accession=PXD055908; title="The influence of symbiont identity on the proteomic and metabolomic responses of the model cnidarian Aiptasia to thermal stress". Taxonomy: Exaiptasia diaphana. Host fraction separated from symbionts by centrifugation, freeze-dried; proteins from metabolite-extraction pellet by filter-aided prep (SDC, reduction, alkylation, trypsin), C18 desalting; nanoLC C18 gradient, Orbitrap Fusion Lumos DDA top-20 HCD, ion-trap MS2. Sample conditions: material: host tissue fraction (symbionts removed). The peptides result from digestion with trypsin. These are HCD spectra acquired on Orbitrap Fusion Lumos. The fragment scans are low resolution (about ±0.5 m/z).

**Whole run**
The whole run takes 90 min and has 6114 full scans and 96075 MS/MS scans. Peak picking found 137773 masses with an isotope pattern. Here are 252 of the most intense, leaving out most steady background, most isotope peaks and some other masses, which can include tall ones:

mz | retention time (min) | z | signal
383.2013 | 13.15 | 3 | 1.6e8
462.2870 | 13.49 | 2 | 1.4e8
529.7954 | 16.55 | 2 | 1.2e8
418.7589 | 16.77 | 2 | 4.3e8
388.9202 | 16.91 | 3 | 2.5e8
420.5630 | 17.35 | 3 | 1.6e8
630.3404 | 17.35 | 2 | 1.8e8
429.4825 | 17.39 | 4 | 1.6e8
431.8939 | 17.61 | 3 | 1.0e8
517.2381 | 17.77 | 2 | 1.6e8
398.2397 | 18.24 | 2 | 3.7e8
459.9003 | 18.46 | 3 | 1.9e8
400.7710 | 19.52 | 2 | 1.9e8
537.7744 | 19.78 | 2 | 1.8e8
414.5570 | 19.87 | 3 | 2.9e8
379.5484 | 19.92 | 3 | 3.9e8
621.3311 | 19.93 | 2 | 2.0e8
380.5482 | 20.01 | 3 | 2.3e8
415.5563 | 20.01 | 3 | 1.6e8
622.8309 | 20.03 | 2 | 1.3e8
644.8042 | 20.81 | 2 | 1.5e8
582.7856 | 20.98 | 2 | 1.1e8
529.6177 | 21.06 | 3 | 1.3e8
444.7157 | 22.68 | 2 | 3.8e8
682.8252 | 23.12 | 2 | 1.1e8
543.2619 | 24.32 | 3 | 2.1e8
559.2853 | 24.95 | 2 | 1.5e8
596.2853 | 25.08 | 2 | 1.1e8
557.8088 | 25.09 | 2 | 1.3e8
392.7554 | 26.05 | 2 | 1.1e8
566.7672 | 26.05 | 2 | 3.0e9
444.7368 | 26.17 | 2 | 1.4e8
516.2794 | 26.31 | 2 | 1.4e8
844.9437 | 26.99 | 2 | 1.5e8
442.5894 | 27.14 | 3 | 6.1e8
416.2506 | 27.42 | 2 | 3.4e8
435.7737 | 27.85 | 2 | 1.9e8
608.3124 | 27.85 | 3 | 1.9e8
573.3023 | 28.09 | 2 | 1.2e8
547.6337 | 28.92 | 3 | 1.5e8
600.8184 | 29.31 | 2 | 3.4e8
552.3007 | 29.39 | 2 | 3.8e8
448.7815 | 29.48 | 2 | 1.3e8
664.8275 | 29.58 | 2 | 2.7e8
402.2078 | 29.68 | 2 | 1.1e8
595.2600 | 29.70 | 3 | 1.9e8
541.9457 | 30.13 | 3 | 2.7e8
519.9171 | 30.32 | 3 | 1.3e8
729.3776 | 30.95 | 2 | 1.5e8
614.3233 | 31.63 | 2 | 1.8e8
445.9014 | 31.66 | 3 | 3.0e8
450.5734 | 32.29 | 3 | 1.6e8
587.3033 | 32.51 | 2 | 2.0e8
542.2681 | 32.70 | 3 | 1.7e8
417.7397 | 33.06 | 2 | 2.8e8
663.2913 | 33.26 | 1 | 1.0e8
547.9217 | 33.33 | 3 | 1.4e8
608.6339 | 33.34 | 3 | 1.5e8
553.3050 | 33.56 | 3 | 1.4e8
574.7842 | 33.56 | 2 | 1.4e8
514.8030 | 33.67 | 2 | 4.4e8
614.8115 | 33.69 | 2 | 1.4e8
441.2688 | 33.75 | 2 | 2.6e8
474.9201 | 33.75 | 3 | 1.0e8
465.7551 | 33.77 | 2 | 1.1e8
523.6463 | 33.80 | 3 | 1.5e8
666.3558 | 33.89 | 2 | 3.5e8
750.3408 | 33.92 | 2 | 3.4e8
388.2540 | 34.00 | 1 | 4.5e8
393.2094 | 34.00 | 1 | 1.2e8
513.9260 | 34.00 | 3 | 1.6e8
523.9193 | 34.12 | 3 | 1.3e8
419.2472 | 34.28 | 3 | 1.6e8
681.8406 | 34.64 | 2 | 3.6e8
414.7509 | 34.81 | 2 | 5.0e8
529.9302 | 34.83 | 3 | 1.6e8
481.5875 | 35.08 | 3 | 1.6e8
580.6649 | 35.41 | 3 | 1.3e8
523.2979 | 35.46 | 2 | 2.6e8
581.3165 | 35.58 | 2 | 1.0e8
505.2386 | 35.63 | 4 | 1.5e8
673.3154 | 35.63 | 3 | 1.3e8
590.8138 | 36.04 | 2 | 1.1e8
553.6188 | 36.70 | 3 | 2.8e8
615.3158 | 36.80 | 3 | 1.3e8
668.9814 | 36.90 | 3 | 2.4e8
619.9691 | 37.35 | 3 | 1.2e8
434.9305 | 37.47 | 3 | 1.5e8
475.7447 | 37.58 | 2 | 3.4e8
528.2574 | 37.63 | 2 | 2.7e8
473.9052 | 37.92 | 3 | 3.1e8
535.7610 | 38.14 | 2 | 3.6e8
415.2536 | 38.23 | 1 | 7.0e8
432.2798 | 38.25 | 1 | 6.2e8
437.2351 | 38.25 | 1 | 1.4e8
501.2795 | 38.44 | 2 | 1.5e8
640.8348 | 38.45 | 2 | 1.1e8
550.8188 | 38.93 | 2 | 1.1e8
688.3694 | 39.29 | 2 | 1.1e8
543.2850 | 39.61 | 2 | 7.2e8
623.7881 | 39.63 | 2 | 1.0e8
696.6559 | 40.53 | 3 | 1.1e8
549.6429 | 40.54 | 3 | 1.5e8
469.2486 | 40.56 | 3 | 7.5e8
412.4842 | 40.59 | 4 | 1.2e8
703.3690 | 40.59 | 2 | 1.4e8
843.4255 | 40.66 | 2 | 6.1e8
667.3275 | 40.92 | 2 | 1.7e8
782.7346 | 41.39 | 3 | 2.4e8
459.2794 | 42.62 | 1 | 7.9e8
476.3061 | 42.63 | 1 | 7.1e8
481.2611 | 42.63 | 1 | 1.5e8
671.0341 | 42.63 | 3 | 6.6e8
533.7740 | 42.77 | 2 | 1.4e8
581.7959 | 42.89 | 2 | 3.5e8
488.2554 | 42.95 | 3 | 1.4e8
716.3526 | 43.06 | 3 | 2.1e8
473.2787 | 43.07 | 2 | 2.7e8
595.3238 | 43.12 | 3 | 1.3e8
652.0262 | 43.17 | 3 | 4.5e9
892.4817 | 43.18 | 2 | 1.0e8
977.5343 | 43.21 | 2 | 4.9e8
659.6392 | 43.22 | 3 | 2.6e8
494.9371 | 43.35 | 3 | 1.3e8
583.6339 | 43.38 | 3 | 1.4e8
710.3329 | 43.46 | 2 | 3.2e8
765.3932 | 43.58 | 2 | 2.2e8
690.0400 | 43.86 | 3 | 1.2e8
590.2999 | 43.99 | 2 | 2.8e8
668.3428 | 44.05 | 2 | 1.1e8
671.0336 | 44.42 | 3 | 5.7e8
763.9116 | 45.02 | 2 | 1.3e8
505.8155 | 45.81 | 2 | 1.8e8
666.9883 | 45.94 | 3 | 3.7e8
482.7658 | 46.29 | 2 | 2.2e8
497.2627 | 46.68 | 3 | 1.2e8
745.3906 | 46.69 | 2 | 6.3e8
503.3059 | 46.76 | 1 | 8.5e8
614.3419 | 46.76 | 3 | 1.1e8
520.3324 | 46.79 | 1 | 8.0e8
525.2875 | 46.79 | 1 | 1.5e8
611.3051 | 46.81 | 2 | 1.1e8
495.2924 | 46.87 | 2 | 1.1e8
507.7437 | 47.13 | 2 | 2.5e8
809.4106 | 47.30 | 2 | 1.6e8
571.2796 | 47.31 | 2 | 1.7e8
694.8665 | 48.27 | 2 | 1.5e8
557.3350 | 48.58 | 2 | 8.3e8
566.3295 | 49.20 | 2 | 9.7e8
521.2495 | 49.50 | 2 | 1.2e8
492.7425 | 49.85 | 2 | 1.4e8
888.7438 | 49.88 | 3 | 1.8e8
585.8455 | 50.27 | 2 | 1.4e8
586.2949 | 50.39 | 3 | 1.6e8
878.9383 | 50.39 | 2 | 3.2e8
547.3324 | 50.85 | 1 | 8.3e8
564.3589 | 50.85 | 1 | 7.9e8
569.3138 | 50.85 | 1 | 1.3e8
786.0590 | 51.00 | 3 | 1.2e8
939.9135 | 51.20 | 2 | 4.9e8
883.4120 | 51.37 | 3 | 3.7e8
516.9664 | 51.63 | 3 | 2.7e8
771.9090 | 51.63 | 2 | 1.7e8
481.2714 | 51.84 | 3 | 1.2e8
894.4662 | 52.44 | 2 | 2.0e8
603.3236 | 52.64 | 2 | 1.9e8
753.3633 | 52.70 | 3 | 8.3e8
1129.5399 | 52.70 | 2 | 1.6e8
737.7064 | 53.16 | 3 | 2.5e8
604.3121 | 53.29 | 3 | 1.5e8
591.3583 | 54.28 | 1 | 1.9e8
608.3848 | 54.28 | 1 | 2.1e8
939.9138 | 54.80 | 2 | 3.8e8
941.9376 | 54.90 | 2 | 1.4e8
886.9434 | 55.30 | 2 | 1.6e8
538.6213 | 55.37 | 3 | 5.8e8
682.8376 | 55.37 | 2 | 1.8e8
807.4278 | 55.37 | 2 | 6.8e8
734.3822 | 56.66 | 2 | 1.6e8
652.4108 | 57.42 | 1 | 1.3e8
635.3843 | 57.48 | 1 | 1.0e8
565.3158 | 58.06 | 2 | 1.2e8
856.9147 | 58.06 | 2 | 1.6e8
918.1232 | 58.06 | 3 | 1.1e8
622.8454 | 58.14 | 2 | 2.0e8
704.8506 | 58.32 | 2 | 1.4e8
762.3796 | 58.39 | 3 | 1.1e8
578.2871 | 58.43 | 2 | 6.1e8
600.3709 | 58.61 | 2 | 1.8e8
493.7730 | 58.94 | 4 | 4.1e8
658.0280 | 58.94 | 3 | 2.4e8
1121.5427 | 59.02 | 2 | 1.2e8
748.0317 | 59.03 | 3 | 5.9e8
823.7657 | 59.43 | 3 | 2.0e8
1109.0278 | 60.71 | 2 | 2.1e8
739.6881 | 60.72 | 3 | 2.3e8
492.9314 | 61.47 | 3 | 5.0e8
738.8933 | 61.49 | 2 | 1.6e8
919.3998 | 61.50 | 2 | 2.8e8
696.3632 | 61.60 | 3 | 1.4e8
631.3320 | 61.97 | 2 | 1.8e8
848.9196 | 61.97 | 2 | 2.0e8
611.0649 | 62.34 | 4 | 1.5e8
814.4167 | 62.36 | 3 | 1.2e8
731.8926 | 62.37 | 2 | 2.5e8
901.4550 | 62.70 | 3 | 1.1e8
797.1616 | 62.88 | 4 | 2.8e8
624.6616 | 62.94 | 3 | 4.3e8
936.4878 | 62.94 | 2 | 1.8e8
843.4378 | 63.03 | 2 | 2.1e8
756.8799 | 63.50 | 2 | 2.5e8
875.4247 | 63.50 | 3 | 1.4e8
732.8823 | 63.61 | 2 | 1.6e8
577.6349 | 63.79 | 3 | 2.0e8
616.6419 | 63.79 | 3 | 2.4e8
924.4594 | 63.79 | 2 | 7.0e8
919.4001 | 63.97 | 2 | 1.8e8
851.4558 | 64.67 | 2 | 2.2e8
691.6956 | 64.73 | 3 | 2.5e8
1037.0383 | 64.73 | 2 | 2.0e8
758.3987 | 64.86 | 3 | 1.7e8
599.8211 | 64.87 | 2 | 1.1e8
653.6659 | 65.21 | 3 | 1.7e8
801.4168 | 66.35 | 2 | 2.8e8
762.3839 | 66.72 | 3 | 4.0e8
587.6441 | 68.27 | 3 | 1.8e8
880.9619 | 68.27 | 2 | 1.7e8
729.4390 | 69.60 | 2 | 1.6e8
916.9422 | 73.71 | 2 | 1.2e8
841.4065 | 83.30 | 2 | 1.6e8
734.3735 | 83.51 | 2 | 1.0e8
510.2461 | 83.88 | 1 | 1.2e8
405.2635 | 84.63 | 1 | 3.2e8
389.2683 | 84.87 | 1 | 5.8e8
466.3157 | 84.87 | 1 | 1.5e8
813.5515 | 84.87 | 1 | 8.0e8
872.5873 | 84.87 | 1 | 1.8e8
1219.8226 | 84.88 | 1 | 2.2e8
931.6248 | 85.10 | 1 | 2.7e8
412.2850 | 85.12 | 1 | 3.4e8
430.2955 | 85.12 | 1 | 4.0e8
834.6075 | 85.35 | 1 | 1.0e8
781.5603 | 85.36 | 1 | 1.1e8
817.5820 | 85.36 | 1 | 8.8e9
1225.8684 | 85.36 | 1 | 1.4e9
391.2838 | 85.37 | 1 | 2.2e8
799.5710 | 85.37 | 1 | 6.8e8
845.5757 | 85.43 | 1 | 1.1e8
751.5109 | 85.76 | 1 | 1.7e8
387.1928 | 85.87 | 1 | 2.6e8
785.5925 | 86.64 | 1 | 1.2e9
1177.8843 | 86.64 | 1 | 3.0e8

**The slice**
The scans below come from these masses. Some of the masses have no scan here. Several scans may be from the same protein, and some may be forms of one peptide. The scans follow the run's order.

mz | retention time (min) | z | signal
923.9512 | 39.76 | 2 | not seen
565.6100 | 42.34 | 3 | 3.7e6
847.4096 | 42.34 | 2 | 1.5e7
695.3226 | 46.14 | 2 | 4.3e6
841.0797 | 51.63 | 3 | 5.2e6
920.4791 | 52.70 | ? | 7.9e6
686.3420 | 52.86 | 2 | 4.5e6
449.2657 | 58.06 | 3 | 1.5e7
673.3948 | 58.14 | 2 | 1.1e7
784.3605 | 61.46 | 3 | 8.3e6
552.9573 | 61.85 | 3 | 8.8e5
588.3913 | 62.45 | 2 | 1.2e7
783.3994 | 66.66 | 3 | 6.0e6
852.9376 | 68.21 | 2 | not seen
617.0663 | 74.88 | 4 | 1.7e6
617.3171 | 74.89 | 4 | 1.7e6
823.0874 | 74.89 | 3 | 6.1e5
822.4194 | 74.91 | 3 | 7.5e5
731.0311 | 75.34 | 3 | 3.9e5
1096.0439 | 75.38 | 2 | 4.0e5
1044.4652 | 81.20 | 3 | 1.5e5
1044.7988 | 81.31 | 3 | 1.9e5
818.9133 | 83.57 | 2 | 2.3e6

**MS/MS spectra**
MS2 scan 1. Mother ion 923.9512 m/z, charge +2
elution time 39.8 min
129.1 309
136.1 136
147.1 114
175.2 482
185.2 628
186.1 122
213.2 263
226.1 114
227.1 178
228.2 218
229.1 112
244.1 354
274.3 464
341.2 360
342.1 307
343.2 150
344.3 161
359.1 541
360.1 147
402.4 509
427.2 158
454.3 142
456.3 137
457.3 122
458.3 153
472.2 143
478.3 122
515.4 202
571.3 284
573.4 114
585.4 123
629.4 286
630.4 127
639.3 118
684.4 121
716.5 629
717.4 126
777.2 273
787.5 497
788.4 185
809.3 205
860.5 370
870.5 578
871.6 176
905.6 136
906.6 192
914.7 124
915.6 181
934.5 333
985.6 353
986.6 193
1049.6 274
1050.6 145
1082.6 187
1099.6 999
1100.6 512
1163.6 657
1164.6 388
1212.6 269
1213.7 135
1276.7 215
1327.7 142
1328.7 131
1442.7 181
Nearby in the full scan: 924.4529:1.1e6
What it could be:
1. LVQDDINDM[Oxidation]ASNIQVR [99%]
From: beta-N-acetylhexosaminidase (A0A913Y0Z2)
Marked peaks:
175.2,y1
185.2,a2
213.2,b2
274.3,y2
341.2,b3
402.4,y3
456.3,b4
515.4,y4
571.3,b5
629.4,y5
630.4,y5 M+1
684.4,b6
716.5,y6
717.4,y6 M+1
787.5,y7
788.4,y7 M+1
934.5,y8
1049.6,y9
1050.6,y9 M+1
1163.6,y10
1164.6,y10 M+1
1276.7,y11

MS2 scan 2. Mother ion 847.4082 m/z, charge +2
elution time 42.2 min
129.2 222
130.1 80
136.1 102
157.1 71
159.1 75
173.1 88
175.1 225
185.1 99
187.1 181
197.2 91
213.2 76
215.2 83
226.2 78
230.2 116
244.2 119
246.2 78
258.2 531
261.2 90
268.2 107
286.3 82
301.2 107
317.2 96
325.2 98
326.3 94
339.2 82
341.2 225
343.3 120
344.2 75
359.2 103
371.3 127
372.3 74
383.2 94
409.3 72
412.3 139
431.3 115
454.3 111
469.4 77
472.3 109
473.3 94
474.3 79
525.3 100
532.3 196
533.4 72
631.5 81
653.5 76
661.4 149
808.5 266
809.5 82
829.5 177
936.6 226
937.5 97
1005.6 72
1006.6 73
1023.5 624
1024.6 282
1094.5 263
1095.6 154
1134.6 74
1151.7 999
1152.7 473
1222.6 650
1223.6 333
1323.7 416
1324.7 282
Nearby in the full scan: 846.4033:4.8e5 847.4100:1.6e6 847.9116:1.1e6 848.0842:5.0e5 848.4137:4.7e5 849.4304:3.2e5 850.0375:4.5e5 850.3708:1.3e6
What it could be:
1. ADALTAGASQFETNAAR [99%]
From: V-SNARE coiled-coil homology domain-containing protein (A0A913YAY5)
Marked peaks:
157.1,y1-H2O
159.1,a2
175.1,y1
187.1,b2
230.2,a3
246.2,y2
258.2,b3
317.2,y3
343.3,a4
371.3,b4
431.3,y4
454.3,b5-H2O
472.3,b5
525.3,b6-H2O
532.3,y5
533.4,y5 M+1
661.4,y6
808.5,y7
809.5,y7 M+1
936.6,y8
937.5,y8 M+1
1006.6,y9-NH3
1023.5,y9
1024.6,y9 M+1
1094.5,y10
1095.6,y10 M+1
1151.7,y11
1152.7,y11 M+1
1222.6,y12
1223.6,y12 M+1
1323.7,y13
1324.7,y13 M+1

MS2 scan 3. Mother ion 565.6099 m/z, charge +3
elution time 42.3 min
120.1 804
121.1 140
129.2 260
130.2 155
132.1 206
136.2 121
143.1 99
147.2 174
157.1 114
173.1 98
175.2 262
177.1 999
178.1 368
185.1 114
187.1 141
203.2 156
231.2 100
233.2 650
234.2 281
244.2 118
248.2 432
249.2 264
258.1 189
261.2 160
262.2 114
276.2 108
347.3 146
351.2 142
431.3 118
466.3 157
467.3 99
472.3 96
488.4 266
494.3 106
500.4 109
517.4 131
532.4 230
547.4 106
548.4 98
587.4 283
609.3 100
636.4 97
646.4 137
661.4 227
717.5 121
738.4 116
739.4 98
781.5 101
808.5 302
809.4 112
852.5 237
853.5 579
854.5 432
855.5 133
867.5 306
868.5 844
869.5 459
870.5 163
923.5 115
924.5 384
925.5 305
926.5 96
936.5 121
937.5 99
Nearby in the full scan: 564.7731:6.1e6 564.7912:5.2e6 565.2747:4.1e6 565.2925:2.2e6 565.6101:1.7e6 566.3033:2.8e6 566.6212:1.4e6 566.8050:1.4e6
What it could be:
1. ADALTAGASQFETNAAR selected as M+1 [99%]
From: V-SNARE coiled-coil homology domain-containing protein (A0A913YAY5)
Marked peaks:
120.1,imm. F
175.2,y1
187.1,b2
258.1,b3
431.3,y4
472.3,b5
517.4,b11++
532.4,y5
661.4,y6
808.5,y7
809.4,y7 M+1
868.5,b10-H2O
869.5,b10-H2O M+1
936.5,y8

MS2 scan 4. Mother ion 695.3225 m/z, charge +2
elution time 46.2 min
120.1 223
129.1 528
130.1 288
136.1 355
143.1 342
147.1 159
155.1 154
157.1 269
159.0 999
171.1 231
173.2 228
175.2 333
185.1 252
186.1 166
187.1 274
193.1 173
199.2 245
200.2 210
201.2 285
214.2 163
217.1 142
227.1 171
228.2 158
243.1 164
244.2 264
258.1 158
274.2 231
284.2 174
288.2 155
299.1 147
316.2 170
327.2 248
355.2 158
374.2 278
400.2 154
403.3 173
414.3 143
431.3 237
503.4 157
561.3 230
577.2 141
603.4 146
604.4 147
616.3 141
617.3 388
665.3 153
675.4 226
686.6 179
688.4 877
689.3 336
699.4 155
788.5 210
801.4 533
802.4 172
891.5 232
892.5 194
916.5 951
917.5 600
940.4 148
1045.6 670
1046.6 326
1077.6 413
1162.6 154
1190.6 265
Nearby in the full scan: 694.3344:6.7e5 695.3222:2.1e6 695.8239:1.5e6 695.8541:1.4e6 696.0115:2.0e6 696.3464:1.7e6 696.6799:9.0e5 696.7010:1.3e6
What it could be:
1. ASWEDIANEAQR [99%]
From: beta-N-acetylhexosaminidase (A0A913Y0Z2)
Marked peaks:
157.1,y1-H2O
175.2,y1
327.2,b3-H2O
374.2,y3
503.4,y4
561.3,a5
616.3,y10++
617.3,y5
686.6,precursor-H2O++
688.4,y6
689.3,y6 M+1
801.4,y7
802.4,y7 M+1
916.5,y8
917.5,y8 M+1
1045.6,y9
1046.6,y9 M+1

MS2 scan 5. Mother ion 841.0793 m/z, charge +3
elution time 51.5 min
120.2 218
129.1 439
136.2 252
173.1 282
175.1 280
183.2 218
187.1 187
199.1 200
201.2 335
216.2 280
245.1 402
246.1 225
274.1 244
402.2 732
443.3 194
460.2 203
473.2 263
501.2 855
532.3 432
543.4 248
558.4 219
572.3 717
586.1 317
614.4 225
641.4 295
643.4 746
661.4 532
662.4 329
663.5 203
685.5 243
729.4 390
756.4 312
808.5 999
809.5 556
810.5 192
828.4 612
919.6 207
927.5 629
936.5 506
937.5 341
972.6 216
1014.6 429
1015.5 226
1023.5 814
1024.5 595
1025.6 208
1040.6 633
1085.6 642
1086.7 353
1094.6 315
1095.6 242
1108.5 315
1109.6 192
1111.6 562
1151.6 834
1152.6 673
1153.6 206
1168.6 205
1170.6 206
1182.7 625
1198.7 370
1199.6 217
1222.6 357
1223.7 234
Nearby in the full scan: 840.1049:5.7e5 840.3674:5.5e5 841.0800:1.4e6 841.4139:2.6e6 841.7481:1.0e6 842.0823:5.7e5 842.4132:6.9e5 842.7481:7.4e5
Compared with scan 2, the neutral mass is about 827.41 Da heavier. The peaks in common include scan 2's y5, y6, y7, y8, y9, y10, y11 and y12. Shifted by that mass: that scan's b2 to 1014.6 (b9 here), b3 to 1085.6 (b10 here), b4 to 1198.7 (b11 here).
What it could be:
1. LSELDNRADALTAGASQFETNAAR [99%]
From: V-SNARE coiled-coil homology domain-containing protein (A0A913YAY5)
Marked peaks:
120.2,imm. F
173.1,a2
175.1,y1
183.2,b2-H2O
201.2,b2
216.2,y4++
443.3,b4
532.3,y5
543.4,b10++
558.4,b5
641.4,b12-H2O++
661.4,y6
808.5,y7
809.5,y7 M+1
828.4,b7
919.6,y8-NH3
936.5,y8
937.5,y8 M+1
1014.6,b9
1015.5,b9 M+1
1023.5,y9
1024.5,y9 M+1
1085.6,b10
1086.7,b10 M+1
1094.6,y10
1095.6,y10 M+1
1151.6,y11
1152.6,y11 M+1
1170.6,a11
1198.7,b11
1199.6,b11 M+1
1222.6,y12
1223.7,y12 M+1

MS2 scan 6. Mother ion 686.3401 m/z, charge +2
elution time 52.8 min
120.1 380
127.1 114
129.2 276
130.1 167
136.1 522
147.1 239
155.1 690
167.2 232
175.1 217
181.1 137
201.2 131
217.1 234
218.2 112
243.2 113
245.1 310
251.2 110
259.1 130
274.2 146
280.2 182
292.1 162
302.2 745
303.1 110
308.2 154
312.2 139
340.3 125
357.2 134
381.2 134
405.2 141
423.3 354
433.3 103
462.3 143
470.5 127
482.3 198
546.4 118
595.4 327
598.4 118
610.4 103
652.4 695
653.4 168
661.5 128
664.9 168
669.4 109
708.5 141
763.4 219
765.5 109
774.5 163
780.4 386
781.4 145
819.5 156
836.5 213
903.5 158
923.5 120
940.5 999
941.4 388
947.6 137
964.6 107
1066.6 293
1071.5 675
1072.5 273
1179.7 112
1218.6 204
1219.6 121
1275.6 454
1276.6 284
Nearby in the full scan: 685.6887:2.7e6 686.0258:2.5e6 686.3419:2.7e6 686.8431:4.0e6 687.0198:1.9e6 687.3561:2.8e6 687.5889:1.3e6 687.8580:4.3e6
What it could be:
1. DEYQQILTYAK [99%]
From: beta-N-acetylhexosaminidase (A0A913Y0Z2)
Marked peaks:
129.2,y1-H2O
136.1,imm. Y
147.1,y1
201.2,y2-NH3
217.1,a2
218.2,y2
245.1,b2
381.2,y3
482.3,y4
595.4,y5
708.5,y6
819.5,y7-NH3
836.5,y7
964.6,y8

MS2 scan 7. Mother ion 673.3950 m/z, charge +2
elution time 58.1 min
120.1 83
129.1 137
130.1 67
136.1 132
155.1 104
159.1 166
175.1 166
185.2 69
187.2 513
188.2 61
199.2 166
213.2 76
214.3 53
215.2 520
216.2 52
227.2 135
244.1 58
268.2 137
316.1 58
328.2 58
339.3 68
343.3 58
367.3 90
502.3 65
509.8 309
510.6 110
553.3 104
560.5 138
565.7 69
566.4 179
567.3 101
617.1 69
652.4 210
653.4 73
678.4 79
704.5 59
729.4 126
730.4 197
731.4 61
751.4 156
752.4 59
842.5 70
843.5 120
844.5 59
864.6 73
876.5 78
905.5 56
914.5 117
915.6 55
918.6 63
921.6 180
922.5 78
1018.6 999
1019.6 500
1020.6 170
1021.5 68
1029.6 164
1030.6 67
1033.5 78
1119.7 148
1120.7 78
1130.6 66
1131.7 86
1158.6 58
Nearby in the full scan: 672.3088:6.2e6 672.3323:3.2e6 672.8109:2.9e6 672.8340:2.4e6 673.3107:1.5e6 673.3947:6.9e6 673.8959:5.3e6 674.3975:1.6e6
What it could be:
1. TLIPGLVVQYSR [99%]
From: beta-N-acetylhexosaminidase (A0A913Y0Z2)
Marked peaks:
136.1,imm. Y
175.1,y1
187.2,a2
215.2,b2
244.1,y2-H2O
328.2,b3
367.3,y6-H2O++
509.8,y9++
553.3,y4
566.4,y10++
652.4,y5
653.4,y5 M+1
751.4,y6
752.4,y6 M+1
864.6,y7
921.6,y8
922.5,y8 M+1
1018.6,y9
1019.6,y9 M+1
1131.7,y10

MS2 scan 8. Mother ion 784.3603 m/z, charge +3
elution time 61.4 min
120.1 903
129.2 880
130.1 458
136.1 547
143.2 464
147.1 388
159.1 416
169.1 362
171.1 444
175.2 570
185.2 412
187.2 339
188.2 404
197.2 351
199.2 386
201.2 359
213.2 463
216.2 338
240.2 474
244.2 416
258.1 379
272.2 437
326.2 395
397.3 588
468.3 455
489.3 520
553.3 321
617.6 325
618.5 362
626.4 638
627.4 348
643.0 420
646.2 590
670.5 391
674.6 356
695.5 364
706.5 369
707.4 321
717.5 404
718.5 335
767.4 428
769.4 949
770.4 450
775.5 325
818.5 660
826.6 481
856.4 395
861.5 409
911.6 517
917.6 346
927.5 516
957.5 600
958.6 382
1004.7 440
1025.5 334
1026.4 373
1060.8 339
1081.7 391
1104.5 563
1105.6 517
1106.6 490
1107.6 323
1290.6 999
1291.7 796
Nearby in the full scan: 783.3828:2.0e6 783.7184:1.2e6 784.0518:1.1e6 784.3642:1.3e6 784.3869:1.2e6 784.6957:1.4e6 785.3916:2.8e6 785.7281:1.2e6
What it could be:
1. NTQGEGLDFVGEFTTEHQWR [99%]
From: beta-N-acetylhexosaminidase (A0A913Y0Z2)
Marked peaks:
120.1,imm. F
159.1,imm. W
175.2,y1
188.2,a2
216.2,b2
489.3,y3
626.4,y4
627.4,y4 M+1
695.5,y11++
826.6,y13++
856.4,y6
911.6,y15++
957.5,y7
958.6,y7 M+1
1004.7,y17++
1104.5,y8
1290.6,y10
1291.7,y10 M+1

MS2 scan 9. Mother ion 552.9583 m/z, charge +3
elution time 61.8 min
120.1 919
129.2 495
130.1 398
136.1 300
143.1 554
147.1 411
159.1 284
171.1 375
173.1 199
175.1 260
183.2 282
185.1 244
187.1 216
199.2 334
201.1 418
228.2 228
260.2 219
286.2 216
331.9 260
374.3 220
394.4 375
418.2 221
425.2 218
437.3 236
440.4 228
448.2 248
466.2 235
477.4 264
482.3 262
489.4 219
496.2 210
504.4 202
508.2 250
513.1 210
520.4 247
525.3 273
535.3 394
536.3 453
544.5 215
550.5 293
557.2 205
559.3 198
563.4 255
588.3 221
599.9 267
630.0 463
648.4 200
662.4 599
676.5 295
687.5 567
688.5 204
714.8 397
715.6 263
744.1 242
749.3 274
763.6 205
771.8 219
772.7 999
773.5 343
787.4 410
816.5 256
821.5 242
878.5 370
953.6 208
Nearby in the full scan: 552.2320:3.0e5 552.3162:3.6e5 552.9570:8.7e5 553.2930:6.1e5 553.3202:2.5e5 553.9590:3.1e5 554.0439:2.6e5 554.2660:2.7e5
What it could be:
1. LGLDFSAHDIVDNLK [99%]
From: beta-N-acetylhexosaminidase (A0A913Y0Z2)
Marked peaks:
120.1,imm. F
129.2,y1-H2O
143.1,a2
147.1,y1
171.1,b2
260.2,y2
374.3,y3
477.4,y8++
489.4,y4
513.1,y9++
535.3,b10++
588.3,y5
630.0,y11++
687.5,y12++
744.1,y13++
772.7,y14++
816.5,y7
953.6,y8

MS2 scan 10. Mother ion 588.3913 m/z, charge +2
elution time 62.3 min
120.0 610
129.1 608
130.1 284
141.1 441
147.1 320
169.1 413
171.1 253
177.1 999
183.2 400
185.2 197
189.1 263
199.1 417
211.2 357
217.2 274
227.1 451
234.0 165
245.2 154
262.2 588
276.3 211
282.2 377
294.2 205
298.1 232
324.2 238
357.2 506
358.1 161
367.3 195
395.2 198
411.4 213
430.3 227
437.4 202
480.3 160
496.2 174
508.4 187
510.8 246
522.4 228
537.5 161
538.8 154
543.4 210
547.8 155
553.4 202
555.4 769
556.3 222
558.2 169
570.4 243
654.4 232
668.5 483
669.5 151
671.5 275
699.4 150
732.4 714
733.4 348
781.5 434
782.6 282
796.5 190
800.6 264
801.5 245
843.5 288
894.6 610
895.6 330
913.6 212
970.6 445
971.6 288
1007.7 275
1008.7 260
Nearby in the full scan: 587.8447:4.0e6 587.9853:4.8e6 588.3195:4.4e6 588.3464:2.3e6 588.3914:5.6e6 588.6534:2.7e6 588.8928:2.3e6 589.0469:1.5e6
What it could be:
1. APLLLIPTPLK [99%]
From: beta-N-acetylhexosaminidase (A0A913Y0Z2)
Marked peaks:
129.1,y1-H2O
141.1,a2
147.1,y1
169.1,b2
282.2,b3
357.2,y3
358.1,y3 M+1
367.3,a4
395.2,b4
508.4,b5
555.4,y5
556.3,y5 M+1
668.5,y6
669.5,y6 M+1
781.5,y7
782.6,y7 M+1
894.6,y8
895.6,y8 M+1
1007.7,y9

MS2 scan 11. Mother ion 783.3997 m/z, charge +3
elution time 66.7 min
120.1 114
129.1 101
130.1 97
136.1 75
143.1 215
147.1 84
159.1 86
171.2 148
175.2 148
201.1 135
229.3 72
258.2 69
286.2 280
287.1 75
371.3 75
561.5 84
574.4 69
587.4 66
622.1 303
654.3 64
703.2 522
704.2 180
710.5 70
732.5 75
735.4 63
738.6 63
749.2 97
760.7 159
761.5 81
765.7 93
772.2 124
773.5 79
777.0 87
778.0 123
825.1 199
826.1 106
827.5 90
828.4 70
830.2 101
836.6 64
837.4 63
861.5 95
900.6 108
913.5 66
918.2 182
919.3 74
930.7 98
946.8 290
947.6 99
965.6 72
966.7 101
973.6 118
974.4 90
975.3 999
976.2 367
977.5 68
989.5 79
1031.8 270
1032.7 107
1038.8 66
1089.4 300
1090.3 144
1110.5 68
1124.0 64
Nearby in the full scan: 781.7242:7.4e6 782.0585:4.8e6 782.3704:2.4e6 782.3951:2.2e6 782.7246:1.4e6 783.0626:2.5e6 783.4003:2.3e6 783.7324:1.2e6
What it could be:
1. GLDLGGWEDGLLGPNYVPYRR selected as M+1 [99%]
From: beta-N-acetylhexosaminidase (A0A913Y0Z2)
Marked peaks:
136.1,imm. Y
143.1,a2
159.1,imm. W
171.2,b2
175.2,y1
258.2,a3
286.2,b3
371.3,a4
561.5,y9++
574.4,y4-NH3
703.2,y12++
760.7,y13++
825.1,y14++
918.2,y15++
946.8,y16++
975.3,y17++
1031.8,y18++
1089.4,y19++

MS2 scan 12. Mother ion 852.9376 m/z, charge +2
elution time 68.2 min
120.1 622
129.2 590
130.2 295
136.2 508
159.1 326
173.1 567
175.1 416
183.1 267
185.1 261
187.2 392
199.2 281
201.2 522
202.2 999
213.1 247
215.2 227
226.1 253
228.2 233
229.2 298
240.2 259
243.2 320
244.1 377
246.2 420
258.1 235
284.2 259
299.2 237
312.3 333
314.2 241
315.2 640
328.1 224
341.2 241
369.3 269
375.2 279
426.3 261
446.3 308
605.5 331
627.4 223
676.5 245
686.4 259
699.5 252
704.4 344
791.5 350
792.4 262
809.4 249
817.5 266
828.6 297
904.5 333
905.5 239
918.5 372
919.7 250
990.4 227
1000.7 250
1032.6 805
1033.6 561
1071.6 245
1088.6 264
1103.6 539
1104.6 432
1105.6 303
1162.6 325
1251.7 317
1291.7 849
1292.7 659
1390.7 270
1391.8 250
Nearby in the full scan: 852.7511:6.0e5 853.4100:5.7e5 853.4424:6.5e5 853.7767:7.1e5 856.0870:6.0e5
What it could be:
1. SNIVGMAGALWTETVR [99%]
From: beta-N-acetylhexosaminidase (A0A913Y0Z2)
Marked peaks:
159.1,imm. W
175.1,y1
185.1,b2-NH3
202.2,b2
315.2,b3
375.2,y3
605.5,y5
791.5,y6
809.4,y15++
904.5,y7
905.5,y7 M+1
1032.6,y9
1033.6,y9 M+1
1103.6,y10
1104.6,y10 M+1
1291.7,y12
1292.7,y12 M+1
1390.7,y13
1391.8,y13 M+1

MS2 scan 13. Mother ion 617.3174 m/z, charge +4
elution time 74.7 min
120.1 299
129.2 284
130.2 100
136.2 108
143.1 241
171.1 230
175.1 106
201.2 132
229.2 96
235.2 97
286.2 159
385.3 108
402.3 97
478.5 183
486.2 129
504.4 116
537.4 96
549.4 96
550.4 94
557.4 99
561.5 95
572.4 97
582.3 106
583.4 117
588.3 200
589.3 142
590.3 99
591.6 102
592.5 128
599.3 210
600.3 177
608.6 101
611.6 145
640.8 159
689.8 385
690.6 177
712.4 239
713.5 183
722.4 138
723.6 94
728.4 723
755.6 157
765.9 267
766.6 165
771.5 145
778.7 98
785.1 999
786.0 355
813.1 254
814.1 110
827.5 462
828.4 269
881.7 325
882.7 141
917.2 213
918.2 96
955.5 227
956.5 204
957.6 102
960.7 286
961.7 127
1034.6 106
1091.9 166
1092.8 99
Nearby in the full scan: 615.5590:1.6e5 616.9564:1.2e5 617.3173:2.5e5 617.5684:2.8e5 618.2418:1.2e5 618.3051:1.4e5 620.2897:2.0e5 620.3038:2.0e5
What it could be:
1. LGLDFSAHDIVDNLKDYFVQR selected as M+1 [99%]
From: beta-N-acetylhexosaminidase (A0A913Y0Z2)
Marked peaks:
120.1,imm. F
136.2,imm. Y
143.1,a2
171.1,b2
175.1,y1
286.2,y2-NH3
402.3,y3
549.4,y4
689.8,y17+++
712.4,y5
728.4,y18+++
755.6,y12++
785.1,y20+++
813.1,y13++
827.5,y6
828.4,y6 M+1
881.7,y14++
917.2,y15++
955.5,y7
960.7,y16++
1091.9,y18++

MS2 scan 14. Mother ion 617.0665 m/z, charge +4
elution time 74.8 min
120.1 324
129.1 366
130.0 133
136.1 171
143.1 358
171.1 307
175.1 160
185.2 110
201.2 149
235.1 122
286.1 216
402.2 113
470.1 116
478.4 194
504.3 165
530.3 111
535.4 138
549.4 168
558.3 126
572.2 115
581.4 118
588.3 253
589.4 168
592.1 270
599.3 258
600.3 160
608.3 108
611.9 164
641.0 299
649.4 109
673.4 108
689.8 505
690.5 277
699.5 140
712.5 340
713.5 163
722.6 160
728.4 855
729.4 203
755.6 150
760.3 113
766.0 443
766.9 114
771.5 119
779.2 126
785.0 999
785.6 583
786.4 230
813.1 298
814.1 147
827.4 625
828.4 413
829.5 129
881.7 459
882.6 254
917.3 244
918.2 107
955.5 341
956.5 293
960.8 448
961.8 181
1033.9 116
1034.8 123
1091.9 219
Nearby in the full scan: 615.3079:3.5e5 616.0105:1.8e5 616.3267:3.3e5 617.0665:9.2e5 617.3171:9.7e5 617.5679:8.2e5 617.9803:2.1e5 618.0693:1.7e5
Compared with scan 9, this peptide measures about 808.38 Da heavier. The peaks in common include that scan's b2 and b10++. Moved by the same mass, divided by the ion's charge: that scan's y1 to 955.5 (y7 here), y8++ to 881.7 (y14++ here), y9++ to 917.3 (y15++ here), y11++ to 1033.9 (y17++ here), y12++ to 1091.9 (y18++ here).
What it could be:
1. LGLDFSAHDIVDNLKDYFVQR [99%]
From: beta-N-acetylhexosaminidase (A0A913Y0Z2)
Marked peaks:
120.1,imm. F
136.1,imm. Y
143.1,a2
171.1,b2
175.1,y1
286.1,y2-NH3
402.2,y3
478.4,y7++
535.4,b10++
549.4,y4
588.3,y14+++
649.4,y10++
699.5,b13++
712.5,y5
713.5,y5 M+1
728.4,y18+++
755.6,y12++
766.0,y19+++
785.0,y20+++
813.1,y13++
827.4,y6
828.4,y6 M+1
881.7,y14++
917.3,y15++
955.5,y7
960.8,y16++
1033.9,y17++
1091.9,y18++

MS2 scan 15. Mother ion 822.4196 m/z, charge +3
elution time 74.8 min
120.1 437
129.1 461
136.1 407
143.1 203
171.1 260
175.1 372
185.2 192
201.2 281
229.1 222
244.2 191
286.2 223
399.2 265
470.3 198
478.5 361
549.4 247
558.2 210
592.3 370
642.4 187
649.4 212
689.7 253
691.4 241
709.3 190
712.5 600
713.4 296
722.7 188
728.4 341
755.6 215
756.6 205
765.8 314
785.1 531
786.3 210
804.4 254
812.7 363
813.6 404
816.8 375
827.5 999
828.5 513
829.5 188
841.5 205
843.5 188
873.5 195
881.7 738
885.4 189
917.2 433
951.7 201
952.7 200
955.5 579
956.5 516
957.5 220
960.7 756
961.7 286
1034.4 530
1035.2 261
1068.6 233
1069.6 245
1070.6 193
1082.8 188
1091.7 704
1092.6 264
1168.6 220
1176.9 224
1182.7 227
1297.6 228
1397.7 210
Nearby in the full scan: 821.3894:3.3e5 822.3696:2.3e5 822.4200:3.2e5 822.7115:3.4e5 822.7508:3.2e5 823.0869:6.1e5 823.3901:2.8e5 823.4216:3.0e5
Same neutral mass as scan 14, in a different charge state and at about the same time. Shared peaks include scan 14's y14++, y15++, y16++, y17++, y18++, y18+++, y19+++ and y20+++.
What it could be:
1. LGLDFSAHDIVDNLKDYFVQR [99%]
From: beta-N-acetylhexosaminidase (A0A913Y0Z2)
Marked peaks:
120.1,imm. F
136.1,imm. Y
143.1,a2
171.1,b2
175.1,y1
286.2,y2-NH3
399.2,b4
549.4,y4
642.4,b12++
649.4,y10++
712.5,y5
713.4,y5 M+1
728.4,y18+++
755.6,y12++
765.8,y19+++
785.1,y20+++
812.7,y13++
816.8,precursor-H2O+++
827.5,y6
828.5,y6 M+1
841.5,b8
881.7,y14++
917.2,y15++
951.7,y16-H2O++
955.5,y7
960.7,y16++
1034.4,y17++
1068.6,y8
1069.6,b10
1070.6,b10 M+1
1091.7,y18++
1168.6,b11
1176.9,y20++
1182.7,y9
1297.6,y10
1397.7,b13

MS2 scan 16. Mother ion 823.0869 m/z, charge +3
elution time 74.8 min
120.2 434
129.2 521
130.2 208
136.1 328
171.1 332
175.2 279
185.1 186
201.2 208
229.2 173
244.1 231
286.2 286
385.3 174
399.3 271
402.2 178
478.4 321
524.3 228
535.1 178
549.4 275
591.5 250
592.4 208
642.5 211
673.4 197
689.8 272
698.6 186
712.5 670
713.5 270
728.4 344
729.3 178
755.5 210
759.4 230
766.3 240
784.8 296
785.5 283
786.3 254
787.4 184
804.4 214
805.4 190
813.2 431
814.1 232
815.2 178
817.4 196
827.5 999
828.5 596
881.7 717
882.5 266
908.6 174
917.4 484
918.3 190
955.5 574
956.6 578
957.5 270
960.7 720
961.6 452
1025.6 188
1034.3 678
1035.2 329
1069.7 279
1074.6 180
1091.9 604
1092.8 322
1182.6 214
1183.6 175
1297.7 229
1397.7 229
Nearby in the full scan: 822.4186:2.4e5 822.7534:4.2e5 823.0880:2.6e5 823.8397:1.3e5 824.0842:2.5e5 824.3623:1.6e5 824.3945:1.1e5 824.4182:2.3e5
What it could be:
1. LGLDFSAHDIVDNLKDYFVQR selected as M+2 [99%]
From: beta-N-acetylhexosaminidase (A0A913Y0Z2)
Marked peaks:
120.2,imm. F
136.1,imm. Y
171.1,b2
175.2,y1
286.2,y2-NH3
385.3,y3-NH3
399.3,b4
402.2,y3
478.4,y7++
549.4,y4
642.5,b12++
712.5,y5
713.5,y5 M+1
728.4,y18+++
755.5,y12++
813.2,y13++
827.5,y6
828.5,y6 M+1
881.7,y14++
917.4,y15++
955.5,y7
956.6,b9
957.5,b9 M+1
960.7,y16++
1034.3,y17++
1069.7,b10
1091.9,y18++
1182.6,y9
1183.6,y9 M+1
1297.7,y10
1397.7,b13

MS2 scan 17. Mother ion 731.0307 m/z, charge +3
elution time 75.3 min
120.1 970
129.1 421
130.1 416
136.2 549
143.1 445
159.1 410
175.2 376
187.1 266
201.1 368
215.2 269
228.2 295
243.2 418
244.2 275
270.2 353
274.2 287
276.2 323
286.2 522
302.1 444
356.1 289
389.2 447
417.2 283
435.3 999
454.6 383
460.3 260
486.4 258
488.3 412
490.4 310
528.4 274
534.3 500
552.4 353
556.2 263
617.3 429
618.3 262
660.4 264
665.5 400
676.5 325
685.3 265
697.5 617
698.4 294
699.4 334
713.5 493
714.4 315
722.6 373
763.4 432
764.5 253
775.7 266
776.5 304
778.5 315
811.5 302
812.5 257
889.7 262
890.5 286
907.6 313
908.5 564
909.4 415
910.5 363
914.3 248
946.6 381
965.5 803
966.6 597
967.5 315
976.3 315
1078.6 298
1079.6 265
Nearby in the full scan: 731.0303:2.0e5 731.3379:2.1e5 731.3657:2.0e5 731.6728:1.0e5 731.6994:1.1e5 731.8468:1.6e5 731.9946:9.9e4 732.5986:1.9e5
What it could be:
1. GLDLGGWEDGLLGPNYVPYR [99%]
From: beta-N-acetylhexosaminidase (A0A913Y0Z2)
Marked peaks:
136.2,imm. Y
143.1,a2
159.1,imm. W
175.2,y1
286.2,b3
417.2,y3-H2O
435.3,y3
534.3,y4
697.5,y5
698.4,y5 M+1
699.4,b7
811.5,y6
890.5,y7-H2O
908.5,y7
909.4,y7 M+1
965.5,y8
966.6,y8 M+1
1078.6,y9

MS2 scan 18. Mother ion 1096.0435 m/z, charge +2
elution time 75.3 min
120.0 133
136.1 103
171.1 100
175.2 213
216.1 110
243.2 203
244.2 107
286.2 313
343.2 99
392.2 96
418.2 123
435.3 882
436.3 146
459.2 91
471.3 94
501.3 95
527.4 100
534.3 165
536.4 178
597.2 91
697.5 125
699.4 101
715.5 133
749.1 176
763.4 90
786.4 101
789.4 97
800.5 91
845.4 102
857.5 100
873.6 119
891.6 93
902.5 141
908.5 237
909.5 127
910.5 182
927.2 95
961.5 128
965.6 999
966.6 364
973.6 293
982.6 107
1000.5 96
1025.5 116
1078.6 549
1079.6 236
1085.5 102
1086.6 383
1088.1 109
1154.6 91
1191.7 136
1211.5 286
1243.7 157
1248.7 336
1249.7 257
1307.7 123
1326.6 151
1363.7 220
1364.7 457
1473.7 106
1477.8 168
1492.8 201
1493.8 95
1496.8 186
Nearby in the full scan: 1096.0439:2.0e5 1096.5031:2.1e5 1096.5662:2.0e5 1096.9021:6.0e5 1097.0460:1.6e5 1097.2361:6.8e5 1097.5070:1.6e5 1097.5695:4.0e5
The same neutral mass as scan 17, at another charge and at about the same time. Recurring here: scan 17's b7, y1, y3, y4, y5, y7, y8 and y9.
What it could be:
1. GLDLGGWEDGLLGPNYVPYR [99%]
From: beta-N-acetylhexosaminidase (A0A913Y0Z2)
Marked peaks:
136.1,imm. Y
171.1,b2
175.2,y1
286.2,b3
418.2,y3-NH3
435.3,y3
436.3,y3 M+1
534.3,y4
697.5,y5
699.4,b7
800.5,a8
891.6,y7-NH3
908.5,y7
909.5,y7 M+1
965.6,y8
966.6,y8 M+1
1000.5,b10
1078.6,y9
1079.6,y9 M+1
1086.6,precursor-H2O++
1191.7,y10
1248.7,y11
1249.7,y11 M+1
1363.7,y12
1477.8,b15-NH3
1492.8,y13
1493.8,y13 M+1

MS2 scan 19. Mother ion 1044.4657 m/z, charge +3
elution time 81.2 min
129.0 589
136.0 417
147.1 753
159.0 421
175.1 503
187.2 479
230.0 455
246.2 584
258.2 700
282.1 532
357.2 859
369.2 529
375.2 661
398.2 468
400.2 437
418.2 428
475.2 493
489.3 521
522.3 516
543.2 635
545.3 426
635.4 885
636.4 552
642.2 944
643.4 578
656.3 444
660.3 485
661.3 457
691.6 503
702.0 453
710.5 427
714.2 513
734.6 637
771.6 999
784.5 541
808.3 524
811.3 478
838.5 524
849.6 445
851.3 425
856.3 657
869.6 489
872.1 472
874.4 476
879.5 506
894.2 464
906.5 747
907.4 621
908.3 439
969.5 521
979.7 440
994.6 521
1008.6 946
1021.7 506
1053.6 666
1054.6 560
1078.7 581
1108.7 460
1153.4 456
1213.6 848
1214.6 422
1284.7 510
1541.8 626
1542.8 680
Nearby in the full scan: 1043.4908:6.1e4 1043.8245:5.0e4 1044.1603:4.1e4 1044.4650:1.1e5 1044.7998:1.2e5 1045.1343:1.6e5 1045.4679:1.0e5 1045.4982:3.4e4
What it could be:
1. DASGETVLTIEGPC[Carbamidomethyl]C[Carbamidomethyl]PC[Carbamidomethyl]AC[Carbamidomethyl]FGDVLFEVK [99%]
From: Phospholipid scramblase (A0A913XFE3)
Marked peaks:
147.1,y1
159.0,a2
187.2,b2
246.2,y2 or a3
375.2,y3
522.3,y4
543.2,b6-H2O
635.4,y5
660.3,b7
734.6,y6
771.6,y13++
849.6,y7
851.3,y14++
874.4,b9
906.5,y8
969.5,b10-H2O
1008.6,y17++
1053.6,y9
1054.6,y9 M+1
1213.6,y10
1214.6,y10 M+1
1284.7,y11
1541.8,y13
1542.8,y13 M+1

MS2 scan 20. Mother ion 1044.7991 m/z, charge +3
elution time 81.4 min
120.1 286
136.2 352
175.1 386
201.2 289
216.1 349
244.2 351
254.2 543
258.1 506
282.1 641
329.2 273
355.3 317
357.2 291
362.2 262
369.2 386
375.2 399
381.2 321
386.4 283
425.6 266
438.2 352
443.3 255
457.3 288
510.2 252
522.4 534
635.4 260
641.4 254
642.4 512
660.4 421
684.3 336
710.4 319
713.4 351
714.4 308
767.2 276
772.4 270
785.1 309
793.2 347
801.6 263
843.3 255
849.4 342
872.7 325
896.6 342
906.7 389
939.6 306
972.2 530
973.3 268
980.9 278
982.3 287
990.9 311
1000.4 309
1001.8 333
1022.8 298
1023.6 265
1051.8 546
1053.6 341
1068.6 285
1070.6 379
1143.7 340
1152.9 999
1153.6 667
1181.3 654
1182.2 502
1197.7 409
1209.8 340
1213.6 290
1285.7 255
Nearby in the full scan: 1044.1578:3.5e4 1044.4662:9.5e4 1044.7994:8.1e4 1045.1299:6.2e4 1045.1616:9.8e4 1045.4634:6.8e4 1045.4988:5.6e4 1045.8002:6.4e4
What it could be:
1. DASGETVLTIEGPC[Carbamidomethyl]C[Carbamidomethyl]PC[Carbamidomethyl]AC[Carbamidomethyl]FGDVLFEVK selected as M+1 [90%]
From: Phospholipid scramblase (A0A913XFE3)
Marked peaks:
120.1,imm. F
375.2,y3
425.6,y7++
522.4,y4
635.4,y5
660.4,b7
849.4,y7
906.7,y8
1053.6,y9
1213.6,y10

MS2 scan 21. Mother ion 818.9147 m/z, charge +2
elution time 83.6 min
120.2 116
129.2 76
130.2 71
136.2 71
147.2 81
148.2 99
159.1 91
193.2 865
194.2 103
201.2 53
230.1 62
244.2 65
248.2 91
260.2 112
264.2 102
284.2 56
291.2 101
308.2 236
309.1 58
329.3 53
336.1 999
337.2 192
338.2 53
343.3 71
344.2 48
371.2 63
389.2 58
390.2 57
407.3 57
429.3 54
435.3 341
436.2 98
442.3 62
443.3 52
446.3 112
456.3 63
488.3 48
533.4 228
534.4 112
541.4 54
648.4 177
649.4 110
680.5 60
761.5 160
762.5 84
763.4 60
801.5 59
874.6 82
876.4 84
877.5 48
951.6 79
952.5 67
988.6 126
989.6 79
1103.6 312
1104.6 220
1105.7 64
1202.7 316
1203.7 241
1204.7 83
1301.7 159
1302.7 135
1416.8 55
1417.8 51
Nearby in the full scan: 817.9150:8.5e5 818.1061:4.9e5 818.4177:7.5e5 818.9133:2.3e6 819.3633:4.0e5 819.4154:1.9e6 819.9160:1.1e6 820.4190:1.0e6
What it could be:
1. [Carbamidomethyl]-YDVVDNLIDSWLK [85%]
From: beta-N-acetylhexosaminidase (A0A913Y0Z2)
Marked peaks:
129.2,y1-H2O
136.2,imm. Y
147.2,y1
159.1,imm. W
193.2,a1
260.2,y2
308.2,a2
336.1,b2
407.3,a3
429.3,y3-NH3
435.3,b3
436.2,b3 M+1
446.3,y3
533.4,y4
648.4,y5
649.4,b5
761.5,y6
762.5,y6 M+1
763.4,b6
874.6,y7
876.4,b7
877.5,b7 M+1
988.6,y8
989.6,b8
1103.6,y9
1202.7,y10
1203.7,y10 M+1
1301.7,y11
1302.7,y11 M+1
1416.8,y12
1417.8,y12 M+1

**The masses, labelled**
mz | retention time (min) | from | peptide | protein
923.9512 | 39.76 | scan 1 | LVQDDINDM[Oxidation]ASNIQVR | beta-N-acetylhexosaminidase (A0A913Y0Z2)
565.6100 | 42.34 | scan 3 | ADALTAGASQFETNAAR selected as M+1 | V-SNARE coiled-coil homology domain-containing protein (A0A913YAY5)
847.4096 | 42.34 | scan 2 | ADALTAGASQFETNAAR | V-SNARE coiled-coil homology domain-containing protein (A0A913YAY5)
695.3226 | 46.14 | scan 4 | ASWEDIANEAQR | beta-N-acetylhexosaminidase (A0A913Y0Z2)
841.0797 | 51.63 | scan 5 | LSELDNRADALTAGASQFETNAAR | V-SNARE coiled-coil homology domain-containing protein (A0A913YAY5)
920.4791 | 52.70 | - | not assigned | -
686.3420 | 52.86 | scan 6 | DEYQQILTYAK | beta-N-acetylhexosaminidase (A0A913Y0Z2)
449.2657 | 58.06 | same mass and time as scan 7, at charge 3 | TLIPGLVVQYSR | beta-N-acetylhexosaminidase (A0A913Y0Z2)
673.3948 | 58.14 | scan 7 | TLIPGLVVQYSR | beta-N-acetylhexosaminidase (A0A913Y0Z2)
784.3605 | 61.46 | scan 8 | NTQGEGLDFVGEFTTEHQWR | beta-N-acetylhexosaminidase (A0A913Y0Z2)
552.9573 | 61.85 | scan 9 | LGLDFSAHDIVDNLK | beta-N-acetylhexosaminidase (A0A913Y0Z2)
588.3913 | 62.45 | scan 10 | APLLLIPTPLK | beta-N-acetylhexosaminidase (A0A913Y0Z2)
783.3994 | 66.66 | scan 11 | GLDLGGWEDGLLGPNYVPYRR selected as M+1 | beta-N-acetylhexosaminidase (A0A913Y0Z2)
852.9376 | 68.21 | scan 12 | SNIVGMAGALWTETVR | beta-N-acetylhexosaminidase (A0A913Y0Z2)
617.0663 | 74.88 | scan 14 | LGLDFSAHDIVDNLKDYFVQR | beta-N-acetylhexosaminidase (A0A913Y0Z2)
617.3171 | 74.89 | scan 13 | LGLDFSAHDIVDNLKDYFVQR selected as M+1 | beta-N-acetylhexosaminidase (A0A913Y0Z2)
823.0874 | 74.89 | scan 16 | LGLDFSAHDIVDNLKDYFVQR selected as M+2 | beta-N-acetylhexosaminidase (A0A913Y0Z2)
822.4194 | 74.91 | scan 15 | LGLDFSAHDIVDNLKDYFVQR | beta-N-acetylhexosaminidase (A0A913Y0Z2)
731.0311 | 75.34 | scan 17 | GLDLGGWEDGLLGPNYVPYR | beta-N-acetylhexosaminidase (A0A913Y0Z2)
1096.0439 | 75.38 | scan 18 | GLDLGGWEDGLLGPNYVPYR | beta-N-acetylhexosaminidase (A0A913Y0Z2)
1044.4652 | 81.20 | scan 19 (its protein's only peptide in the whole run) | DASGETVLTIEGPC[Carbamidomethyl]C[Carbamidomethyl]PC[Carbamidomethyl]AC[Carbamidomethyl]FGDVLFEVK | Phospholipid scramblase (A0A913XFE3) (rests on one peptide)
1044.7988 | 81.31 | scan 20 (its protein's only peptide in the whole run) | DASGETVLTIEGPC[Carbamidomethyl]C[Carbamidomethyl]PC[Carbamidomethyl]AC[Carbamidomethyl]FGDVLFEVK selected as M+1 | Phospholipid scramblase (A0A913XFE3) (rests on one peptide)
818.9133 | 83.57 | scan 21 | [Carbamidomethyl]-YDVVDNLIDSWLK | beta-N-acetylhexosaminidase (A0A913Y0Z2)

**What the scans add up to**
- Scans 1, 4, 6, 7, 8, 9, 10, 11, 12, 13, 14, 15, 16, 17, 18 and 21: 12 peptides of beta-N-acetylhexosaminidase (A0A913Y0Z2). These scans cover residues 29-57, 168-187, 214-224, 437-447, 566-586, 595-615, 720-735, 759-770 and 818-829 of its 896 residues.
- Scans 2, 3 and 5: 2 peptides of V-SNARE coiled-coil homology domain-containing protein (A0A913YAY5). These scans cover residues 34-57 of its 110 residues.